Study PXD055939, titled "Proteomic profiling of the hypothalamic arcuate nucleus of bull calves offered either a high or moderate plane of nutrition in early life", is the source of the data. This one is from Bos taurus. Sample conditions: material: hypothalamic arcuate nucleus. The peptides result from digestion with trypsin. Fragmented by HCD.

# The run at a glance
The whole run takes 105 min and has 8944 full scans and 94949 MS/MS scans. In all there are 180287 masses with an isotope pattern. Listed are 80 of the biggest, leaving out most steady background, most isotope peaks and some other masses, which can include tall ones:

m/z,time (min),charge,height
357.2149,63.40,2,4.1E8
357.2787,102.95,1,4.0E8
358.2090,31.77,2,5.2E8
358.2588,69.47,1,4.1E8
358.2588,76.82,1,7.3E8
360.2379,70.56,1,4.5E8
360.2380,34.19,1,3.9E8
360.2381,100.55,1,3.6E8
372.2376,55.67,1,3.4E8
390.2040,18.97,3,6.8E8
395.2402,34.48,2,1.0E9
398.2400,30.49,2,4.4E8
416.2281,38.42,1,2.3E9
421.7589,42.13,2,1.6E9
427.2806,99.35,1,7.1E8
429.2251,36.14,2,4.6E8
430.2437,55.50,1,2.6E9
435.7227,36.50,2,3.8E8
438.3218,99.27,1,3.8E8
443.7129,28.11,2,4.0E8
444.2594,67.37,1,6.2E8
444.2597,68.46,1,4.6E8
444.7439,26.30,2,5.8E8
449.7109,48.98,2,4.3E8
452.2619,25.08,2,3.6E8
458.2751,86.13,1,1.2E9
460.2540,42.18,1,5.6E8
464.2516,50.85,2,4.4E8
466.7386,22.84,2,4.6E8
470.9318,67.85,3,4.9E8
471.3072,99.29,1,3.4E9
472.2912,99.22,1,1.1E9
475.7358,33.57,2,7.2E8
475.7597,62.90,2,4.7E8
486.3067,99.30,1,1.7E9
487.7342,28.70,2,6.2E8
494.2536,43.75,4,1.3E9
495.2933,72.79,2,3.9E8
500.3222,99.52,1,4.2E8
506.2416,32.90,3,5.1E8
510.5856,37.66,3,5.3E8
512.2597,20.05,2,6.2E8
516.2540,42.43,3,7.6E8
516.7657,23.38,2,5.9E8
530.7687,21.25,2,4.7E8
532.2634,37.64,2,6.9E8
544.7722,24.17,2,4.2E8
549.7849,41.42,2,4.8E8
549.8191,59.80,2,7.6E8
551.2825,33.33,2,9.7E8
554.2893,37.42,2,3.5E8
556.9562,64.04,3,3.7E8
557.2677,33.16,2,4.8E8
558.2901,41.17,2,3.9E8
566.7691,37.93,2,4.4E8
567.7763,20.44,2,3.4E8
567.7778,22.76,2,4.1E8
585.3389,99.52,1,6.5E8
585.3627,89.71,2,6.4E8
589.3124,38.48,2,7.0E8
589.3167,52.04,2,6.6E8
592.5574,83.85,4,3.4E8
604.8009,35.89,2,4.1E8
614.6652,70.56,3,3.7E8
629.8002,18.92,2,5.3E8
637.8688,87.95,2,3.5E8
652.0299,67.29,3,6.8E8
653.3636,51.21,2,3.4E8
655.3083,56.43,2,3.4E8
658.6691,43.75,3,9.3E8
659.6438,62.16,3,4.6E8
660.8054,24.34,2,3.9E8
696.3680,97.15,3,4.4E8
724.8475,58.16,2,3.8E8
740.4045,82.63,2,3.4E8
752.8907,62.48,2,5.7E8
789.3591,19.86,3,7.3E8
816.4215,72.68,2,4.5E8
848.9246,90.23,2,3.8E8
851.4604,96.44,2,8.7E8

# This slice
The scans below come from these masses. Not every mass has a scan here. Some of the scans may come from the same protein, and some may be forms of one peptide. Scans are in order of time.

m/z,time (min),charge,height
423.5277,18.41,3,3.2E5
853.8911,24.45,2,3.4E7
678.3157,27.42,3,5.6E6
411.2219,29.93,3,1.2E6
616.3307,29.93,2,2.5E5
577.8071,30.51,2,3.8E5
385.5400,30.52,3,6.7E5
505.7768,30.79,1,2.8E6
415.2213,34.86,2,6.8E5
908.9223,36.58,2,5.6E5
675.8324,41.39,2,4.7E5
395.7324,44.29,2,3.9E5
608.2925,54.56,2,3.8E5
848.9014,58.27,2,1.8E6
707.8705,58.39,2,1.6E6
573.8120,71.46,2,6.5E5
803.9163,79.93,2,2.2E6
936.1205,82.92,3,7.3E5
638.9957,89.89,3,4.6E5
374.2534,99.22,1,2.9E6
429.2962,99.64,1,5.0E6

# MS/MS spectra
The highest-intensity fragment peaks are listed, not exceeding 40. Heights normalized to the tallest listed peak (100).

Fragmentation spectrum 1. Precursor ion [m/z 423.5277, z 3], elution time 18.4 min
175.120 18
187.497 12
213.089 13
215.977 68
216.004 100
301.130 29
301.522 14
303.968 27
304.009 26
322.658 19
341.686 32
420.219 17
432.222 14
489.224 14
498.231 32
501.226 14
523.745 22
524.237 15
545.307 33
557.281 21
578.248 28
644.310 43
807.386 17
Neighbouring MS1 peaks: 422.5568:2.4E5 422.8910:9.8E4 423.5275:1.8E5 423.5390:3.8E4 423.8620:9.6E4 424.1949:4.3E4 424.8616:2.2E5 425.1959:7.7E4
Fragment matches: y1 = 175.12; y6^2 = 322.66; y4 = 420.22; y9-H2O^2 = 489.22; y9^2 = 498.23; y5 = 557.28; y10^2 = 578.25; y6 = 644.31; y7 = 807.39
Best hit: LC(cam)TSYSHSSAR, very high
Source protein: Golgi SNAP receptor complex member 1 (GOSR1, Q2TBU3)

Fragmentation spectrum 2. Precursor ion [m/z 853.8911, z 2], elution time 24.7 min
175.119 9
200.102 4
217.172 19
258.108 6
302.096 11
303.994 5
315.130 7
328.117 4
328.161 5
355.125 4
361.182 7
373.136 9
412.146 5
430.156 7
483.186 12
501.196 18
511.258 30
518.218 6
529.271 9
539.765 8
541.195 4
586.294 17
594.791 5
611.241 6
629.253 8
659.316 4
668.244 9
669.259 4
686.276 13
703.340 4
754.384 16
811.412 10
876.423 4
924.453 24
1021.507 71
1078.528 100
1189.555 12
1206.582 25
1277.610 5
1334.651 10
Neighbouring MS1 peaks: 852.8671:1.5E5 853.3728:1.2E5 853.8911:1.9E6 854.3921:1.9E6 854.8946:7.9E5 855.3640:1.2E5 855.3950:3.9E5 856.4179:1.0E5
Fragment matches: b3 = 315.13; b4-NH3 = 355.13; b5-H2O = 483.19; b5 = 501.20; y11-H2O^2 = 659.32; y10-NH3 = 1189.56; y10 = 1206.58
Best hit: DAQGELM(ox)VYPYYGGK, very low
Source protein: Neurogenic locus notch homolog protein 2 (Notch2, A0A895KW45), if the peptide is right

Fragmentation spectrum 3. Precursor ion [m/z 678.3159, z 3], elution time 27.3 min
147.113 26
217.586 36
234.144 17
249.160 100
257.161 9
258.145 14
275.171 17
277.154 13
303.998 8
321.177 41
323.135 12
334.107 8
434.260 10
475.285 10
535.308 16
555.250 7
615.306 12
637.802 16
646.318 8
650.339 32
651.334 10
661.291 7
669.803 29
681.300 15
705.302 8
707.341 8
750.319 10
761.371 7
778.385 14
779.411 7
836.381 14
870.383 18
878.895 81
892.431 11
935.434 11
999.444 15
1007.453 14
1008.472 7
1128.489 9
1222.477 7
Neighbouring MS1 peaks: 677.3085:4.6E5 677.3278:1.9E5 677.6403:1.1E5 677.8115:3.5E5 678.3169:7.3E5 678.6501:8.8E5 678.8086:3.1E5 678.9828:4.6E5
Fragment matches: -
Best hit: unassigned

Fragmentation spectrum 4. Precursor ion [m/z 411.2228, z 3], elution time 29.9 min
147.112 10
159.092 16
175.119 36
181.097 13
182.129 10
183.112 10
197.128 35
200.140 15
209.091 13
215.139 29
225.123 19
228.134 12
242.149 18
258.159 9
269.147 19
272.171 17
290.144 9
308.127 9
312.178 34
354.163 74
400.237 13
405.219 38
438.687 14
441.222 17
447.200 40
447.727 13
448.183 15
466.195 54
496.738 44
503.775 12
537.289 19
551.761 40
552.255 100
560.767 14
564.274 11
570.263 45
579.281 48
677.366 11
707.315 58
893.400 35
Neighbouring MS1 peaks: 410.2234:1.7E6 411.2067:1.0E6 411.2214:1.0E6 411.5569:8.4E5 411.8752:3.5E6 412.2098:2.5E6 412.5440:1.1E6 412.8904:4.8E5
Fragment matches: y1 = 175.12; b2-NH3 = 209.09; y4^2 = 269.15; y2 = 272.17; precursor-H2O^3 = 405.22; y9^2 = 503.78; y4 = 537.29; b6-H2O = 564.27; b7-H2O = 677.37
Best hit: QPLGEGLHQPR, very high
Source protein: Neural proliferation, differentiation and control 1 (NPDC1, A0AAA9TY96)

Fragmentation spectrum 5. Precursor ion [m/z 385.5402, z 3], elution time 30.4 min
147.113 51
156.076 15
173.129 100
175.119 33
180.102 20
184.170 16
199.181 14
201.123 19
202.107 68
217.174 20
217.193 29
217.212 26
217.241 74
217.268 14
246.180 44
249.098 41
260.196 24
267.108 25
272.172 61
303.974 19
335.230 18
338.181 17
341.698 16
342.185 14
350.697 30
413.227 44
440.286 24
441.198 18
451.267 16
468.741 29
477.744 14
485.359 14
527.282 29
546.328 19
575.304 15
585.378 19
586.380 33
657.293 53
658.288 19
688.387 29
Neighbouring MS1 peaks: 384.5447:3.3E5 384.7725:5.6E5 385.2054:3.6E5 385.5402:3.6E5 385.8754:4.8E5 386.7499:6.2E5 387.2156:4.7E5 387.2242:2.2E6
Fragment matches: y1 = 147.11; a2 = 173.13; b2 = 201.12; y2 = 246.18; y7^2 = 413.23; y8-H2O^2 = 468.74; y8^2 = 477.74; y9^2 = 527.28; y5 = 575.30; y6 = 688.39
Best hit: TVEHLEAEVK, very high
Source protein: Placenta-specific protein 9 (PLAC9, Q2TBK3)

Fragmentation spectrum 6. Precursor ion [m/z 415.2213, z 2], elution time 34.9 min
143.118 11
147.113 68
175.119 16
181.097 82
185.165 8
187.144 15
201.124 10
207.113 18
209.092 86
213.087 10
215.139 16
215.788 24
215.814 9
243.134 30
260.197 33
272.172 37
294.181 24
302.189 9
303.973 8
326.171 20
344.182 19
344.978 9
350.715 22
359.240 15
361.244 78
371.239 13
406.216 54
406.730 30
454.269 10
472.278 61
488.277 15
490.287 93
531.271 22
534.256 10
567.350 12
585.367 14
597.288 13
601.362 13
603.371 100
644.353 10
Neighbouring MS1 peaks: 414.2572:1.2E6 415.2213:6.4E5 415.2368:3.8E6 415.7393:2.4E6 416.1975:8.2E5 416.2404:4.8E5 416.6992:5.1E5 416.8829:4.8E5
Fragment matches: y1 = 175.12; y2 = 272.17; y3 = 371.24; precursor-H2O^2 = 406.22; y4 = 531.27; y5 = 644.35
Best hit: QGLC(cam)VPR, high
Source protein: Neural proliferation, differentiation and control 1 (NPDC1, A0AAA9TY96)

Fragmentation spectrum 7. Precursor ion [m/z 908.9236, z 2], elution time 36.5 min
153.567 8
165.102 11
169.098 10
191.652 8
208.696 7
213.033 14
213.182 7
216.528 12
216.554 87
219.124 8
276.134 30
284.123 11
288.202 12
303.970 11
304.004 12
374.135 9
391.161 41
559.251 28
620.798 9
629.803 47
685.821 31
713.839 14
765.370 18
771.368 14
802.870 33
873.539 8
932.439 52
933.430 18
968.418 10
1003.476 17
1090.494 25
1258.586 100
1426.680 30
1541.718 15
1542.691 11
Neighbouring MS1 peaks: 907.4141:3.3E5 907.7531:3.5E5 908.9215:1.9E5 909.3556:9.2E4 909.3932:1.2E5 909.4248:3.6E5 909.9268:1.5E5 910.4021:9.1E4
Fragment matches: int. PA = 169.10; b2 = 276.13; int. DPA = 284.12; b3-NH3 = 374.14; b3 = 391.16; b5 = 559.25; y13-H2O^2 = 620.80; y13^2 = 629.80; y15^2 = 713.84; y16^2 = 771.37; y9 = 932.44; y10 = 1003.48; y11 = 1090.49; y13 = 1258.59; y15 = 1426.68; y16 = 1541.72
Best hit: FQDPAPASAPQEATDGSK, high
Source protein: Protein phosphatase 6 regulatory subunit 1 (PPP6R1, G3N214)

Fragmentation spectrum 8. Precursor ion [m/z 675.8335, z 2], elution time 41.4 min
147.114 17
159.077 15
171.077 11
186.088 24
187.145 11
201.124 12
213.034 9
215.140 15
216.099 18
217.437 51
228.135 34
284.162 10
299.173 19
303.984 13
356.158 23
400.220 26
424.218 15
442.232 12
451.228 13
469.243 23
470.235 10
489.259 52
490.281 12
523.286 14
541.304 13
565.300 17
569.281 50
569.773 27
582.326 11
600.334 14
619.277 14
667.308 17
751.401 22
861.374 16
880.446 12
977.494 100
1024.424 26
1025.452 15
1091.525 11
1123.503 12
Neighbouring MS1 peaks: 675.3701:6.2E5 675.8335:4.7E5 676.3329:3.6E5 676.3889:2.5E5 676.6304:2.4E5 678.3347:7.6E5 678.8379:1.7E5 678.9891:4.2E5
Fragment matches: y1 = 147.11; b2 = 159.08; b4-H2O = 356.16; y8^2 = 489.26; y4 = 490.28; precursor-NH3^2 = 667.31; y6 = 751.40; b8 = 861.37; y7 = 880.45; y8 = 977.49; y9 = 1091.53
Best hit: TGTNPEFNETLK, very high
Source protein: Synaptotagmin-like protein 5 (SYTL5, F1MMM4)

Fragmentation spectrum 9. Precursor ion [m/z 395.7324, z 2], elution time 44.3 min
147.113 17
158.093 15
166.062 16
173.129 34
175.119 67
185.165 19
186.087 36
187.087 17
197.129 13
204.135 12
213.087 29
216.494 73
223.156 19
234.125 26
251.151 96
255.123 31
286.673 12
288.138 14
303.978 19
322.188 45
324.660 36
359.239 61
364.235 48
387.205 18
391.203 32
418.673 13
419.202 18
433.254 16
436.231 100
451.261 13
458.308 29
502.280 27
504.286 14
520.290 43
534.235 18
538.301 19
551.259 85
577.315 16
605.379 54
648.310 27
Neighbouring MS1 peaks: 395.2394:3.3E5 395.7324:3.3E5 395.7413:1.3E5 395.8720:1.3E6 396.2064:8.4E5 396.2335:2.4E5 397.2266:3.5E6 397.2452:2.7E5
Fragment matches: a2 = 158.09; y1 = 175.12; b2 = 186.09; y3 = 359.24; y4 = 458.31; y5 = 605.38
Best hit: ANFVAIR, very high
Source protein: Golgi SNAP receptor complex member 1 (GOSR1, Q2TBU3)

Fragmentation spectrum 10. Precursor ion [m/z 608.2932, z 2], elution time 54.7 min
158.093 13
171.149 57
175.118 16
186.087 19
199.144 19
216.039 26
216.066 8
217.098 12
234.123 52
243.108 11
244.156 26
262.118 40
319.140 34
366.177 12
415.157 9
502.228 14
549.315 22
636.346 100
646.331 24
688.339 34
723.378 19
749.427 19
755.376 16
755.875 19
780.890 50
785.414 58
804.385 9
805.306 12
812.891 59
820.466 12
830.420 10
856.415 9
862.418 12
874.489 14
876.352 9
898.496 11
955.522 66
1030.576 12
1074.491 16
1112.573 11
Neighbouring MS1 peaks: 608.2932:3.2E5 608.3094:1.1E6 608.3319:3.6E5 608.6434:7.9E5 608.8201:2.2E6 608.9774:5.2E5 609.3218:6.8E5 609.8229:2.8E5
Fragment matches: y1-NH3 = 158.09; y1 = 175.12; b4 = 415.16; y6 = 688.34
Best hit: DGNQIPGFPDR, high
Source protein: Rab-like protein 3 (RABL3, Q32LJ6)
Probably co-isolated: VVDEREQM(ox)AISGGFIR, charge 3, m/z 608.31; its peaks: b2 = 199.14; y5 = 549.32; y6 = 636.35; y7 = 749.43; y8 = 820.47; b7 = 856.42; b9 = 1074.49

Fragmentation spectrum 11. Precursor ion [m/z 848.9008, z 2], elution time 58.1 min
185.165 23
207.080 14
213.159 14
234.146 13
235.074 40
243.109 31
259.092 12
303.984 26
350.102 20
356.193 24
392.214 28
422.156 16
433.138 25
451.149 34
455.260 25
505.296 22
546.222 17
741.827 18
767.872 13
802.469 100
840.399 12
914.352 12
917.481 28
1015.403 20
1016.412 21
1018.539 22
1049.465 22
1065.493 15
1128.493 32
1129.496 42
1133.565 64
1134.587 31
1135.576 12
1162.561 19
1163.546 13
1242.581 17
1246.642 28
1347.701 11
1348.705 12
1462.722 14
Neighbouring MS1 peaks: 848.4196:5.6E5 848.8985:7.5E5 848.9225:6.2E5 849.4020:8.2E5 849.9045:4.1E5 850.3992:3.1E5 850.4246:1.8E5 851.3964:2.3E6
Fragment matches: a2 = 207.08; y2 = 234.15; b2 = 235.07; b3 = 350.10; y4 = 392.21; b4-H2O = 433.14; b4 = 451.15; y5 = 505.30; b5-H2O = 546.22; y8 = 802.47; y9 = 917.48; y10 = 1018.54; y11 = 1133.57; y12 = 1246.64; y13 = 1347.70; y13 isotope = 1348.71; y14 = 1462.72
Best hit: M(ox)SDTLDTDPSLLGTSK, very high
Source protein: Ras-related protein Rab-3B (RAB3B, P10948)
Probably co-isolated: VINQILTEM(ox)DGMSTK, charge 2, m/z 848.42; its peaks: b2 = 213.16; b4 = 455.26; y8 = 914.35; y9 = 1015.40; y10 = 1128.49

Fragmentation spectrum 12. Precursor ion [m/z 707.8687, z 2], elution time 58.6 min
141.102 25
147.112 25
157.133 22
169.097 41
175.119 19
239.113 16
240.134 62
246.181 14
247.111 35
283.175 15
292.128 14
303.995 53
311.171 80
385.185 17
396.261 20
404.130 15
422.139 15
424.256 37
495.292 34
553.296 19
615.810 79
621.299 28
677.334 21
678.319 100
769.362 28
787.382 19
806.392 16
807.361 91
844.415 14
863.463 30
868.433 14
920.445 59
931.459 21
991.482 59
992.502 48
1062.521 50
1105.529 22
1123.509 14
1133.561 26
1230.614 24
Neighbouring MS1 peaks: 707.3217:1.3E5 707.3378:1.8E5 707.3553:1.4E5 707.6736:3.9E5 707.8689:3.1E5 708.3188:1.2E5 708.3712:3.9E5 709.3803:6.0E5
Fragment matches: int. PA-CO = 141.10; a2 = 157.13; int. PA = 169.10; y1 = 175.12; int. PAA = 240.13; int. PAAA = 311.17; a5 = 396.26; b5 = 424.26; b6 = 495.29; int. PAAAIE = 553.30; y12^2 = 615.81; y5 = 621.30; y6 = 678.32; y7 = 807.36; y8 = 920.45; y9 = 991.48; y10 = 1062.52; y11 = 1133.56; y12 = 1230.61
Best hit: ALPAAAIEGPAYN(deam)R, high
Source protein: Heat shock protein beta-1 (HSPB1, Q3T149)

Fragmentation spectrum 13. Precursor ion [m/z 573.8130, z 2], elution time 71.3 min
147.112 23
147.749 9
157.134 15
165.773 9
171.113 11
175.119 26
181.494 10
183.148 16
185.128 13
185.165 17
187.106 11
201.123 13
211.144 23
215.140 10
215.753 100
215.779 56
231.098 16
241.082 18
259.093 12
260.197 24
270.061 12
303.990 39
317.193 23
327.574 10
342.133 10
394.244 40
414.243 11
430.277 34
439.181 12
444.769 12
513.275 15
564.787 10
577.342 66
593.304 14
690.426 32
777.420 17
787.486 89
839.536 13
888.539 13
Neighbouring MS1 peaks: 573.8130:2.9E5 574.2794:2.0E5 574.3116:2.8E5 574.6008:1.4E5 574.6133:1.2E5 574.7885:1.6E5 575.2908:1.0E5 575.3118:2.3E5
Fragment matches: int. LA-CO = 157.13; y1 = 175.12; int. PL-CO = 183.15; int. LA = 185.13; int. PL = 211.14; a2 = 231.10; b2-H2O = 241.08; b2 = 259.09; y3 = 317.19; b3-H2O = 342.13; y7^2 = 394.24; y4 = 430.28; b4-H2O = 439.18; y8^2 = 444.77; y5 = 577.34; y6 = 690.43; y7 = 787.49; y8 = 888.54
Best hit: EETPLFLAAR, very high
Source protein: Neurogenic locus notch homolog protein 2 (Notch2, A0A895KW45)

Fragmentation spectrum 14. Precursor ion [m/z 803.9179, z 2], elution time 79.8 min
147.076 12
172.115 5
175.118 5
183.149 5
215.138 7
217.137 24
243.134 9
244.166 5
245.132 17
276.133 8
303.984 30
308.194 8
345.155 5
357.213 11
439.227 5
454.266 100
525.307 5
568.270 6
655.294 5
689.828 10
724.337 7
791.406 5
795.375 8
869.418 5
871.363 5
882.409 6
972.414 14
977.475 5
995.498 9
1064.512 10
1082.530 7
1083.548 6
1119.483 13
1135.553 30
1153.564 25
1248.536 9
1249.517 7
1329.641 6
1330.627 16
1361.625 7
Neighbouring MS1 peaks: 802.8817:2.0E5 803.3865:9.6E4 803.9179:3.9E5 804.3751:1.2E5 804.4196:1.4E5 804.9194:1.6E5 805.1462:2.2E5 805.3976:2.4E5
Fragment matches: y1 = 147.08; y2-NH3 = 243.13; int. PPL = 308.19; y3 = 357.21; y4 = 454.27; y5 = 525.31; b11-H2O^2 = 568.27; b6 = 724.34; b7 = 795.38; b8 = 882.41; b9-H2O = 977.48; b9 = 995.50; b10-H2O = 1064.51; b10 = 1082.53; b11 = 1153.56; b13-H2O = 1329.64; b13-NH3 = 1330.63
Best hit: NPLFDHASLSAPPLQ, very high
Source protein: Neural proliferation, differentiation and control 1 (NPDC1, A0AAA9TY96)
Probably co-isolated: MLLEFTDTSYEEK, charge 2, m/z 803.37; its peaks: b2 = 245.13; y5 = 655.29; y7 = 871.36; y8 = 972.41; y9 = 1119.48

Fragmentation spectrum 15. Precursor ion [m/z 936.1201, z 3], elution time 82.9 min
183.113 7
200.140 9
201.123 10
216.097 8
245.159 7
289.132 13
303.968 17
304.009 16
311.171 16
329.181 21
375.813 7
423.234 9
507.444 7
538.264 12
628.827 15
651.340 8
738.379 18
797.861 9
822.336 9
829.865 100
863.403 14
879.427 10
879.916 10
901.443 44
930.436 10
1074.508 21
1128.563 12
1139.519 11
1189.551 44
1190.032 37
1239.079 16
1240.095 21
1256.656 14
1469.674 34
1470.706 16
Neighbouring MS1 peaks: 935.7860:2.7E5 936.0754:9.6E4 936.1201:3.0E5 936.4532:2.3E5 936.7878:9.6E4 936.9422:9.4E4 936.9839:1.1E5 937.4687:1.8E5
Fragment matches: b2-H2O = 183.11; b2 = 201.12; int. SQ = 216.10; int. C(cam)K = 289.13; b3-H2O = 311.17; b3 = 329.18; y3 = 423.23; y4 = 538.26; y5 = 651.34; y6 = 738.38; y7 = 901.44; y17^2 = 1074.51; y9 = 1128.56; y19^2 = 1189.55; y20^2 = 1239.08; y12 = 1469.67
Best hit: LSQVTENYLC(cam)KPEDNIYSIDFTR selected as M+1, very high
Source protein: Unc-119 lipid binding chaperone B (UNC119B, A0ABI0NQL8)

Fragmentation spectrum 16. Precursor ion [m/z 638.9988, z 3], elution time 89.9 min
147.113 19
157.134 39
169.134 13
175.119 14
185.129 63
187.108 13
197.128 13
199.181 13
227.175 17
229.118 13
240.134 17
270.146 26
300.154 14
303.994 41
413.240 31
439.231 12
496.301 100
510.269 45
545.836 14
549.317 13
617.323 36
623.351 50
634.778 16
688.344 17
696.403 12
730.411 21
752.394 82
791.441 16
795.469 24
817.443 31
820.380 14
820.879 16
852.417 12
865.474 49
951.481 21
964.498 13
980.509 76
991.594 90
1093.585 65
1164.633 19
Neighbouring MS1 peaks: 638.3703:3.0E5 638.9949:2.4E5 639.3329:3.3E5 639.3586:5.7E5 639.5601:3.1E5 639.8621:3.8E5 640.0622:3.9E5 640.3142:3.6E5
Fragment matches: y1 = 147.11; b5 = 549.32; y6 = 617.32; y7 = 730.41; b7 = 791.44; y8 = 817.44; b8 = 951.48
Best hit: IHLGQLEC(cam)FSLGNLDAK, high
Source protein: GDP-mannose 4,6 dehydratase (GMDS, A0AAA9TUZ6)
Probably co-isolated: LALDIEIATYR, charge 2, m/z 639.36; its peaks: y1 = 175.12; b2 = 185.13; b4 = 413.24; y3 = 439.23; y4 = 510.27; y5 = 623.35; y6 = 752.39; y7 = 865.47; y8 = 980.51; y9 = 1093.59; y10 = 1164.63

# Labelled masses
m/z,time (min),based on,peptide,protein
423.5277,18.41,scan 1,LC(cam)TSYSHSSAR,GOSR1
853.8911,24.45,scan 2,DAQGELM(ox)VYPYYGGK (only a guess),"Notch2, if the peptide is right"
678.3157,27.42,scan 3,unknown,-
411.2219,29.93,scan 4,QPLGEGLHQPR,NPDC1
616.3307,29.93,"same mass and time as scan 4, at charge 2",QPLGEGLHQPR,NPDC1
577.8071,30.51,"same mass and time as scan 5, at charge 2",TVEHLEAEVK,PLAC9
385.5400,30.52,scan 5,TVEHLEAEVK,PLAC9
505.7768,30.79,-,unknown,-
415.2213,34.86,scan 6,QGLC(cam)VPR,NPDC1
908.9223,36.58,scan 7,FQDPAPASAPQEATDGSK,PPP6R1
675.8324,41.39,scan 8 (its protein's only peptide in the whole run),TGTNPEFNETLK,SYTL5 (rests on one peptide)
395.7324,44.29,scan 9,ANFVAIR,GOSR1
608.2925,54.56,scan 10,DGNQIPGFPDR,RABL3
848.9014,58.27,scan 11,M(ox)SDTLDTDPSLLGTSK,RAB3B
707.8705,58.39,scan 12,ALPAAAIEGPAYN(deam)R,HSPB1
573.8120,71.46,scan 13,EETPLFLAAR,Notch2
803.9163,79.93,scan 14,NPLFDHASLSAPPLQ,NPDC1
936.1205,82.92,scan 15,LSQVTENYLC(cam)KPEDNIYSIDFTR selected as M+1,UNC119B
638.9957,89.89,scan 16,IHLGQLEC(cam)FSLGNLDAK,GMDS
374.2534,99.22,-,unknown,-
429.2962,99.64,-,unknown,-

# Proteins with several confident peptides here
- Scans 1 and 9: 2 peptides of Golgi SNAP receptor complex member 1 (GOSR1, Q2TBU3). These scans cover residues 33-43 and 127-133 of its 250 residues.
- Scans 4, 6 and 14: 3 peptides of Neural proliferation, differentiation and control 1 (NPDC1, A0AAA9TY96). These scans cover residues 75-81, 84-94 and 310-324 of its 324 residues.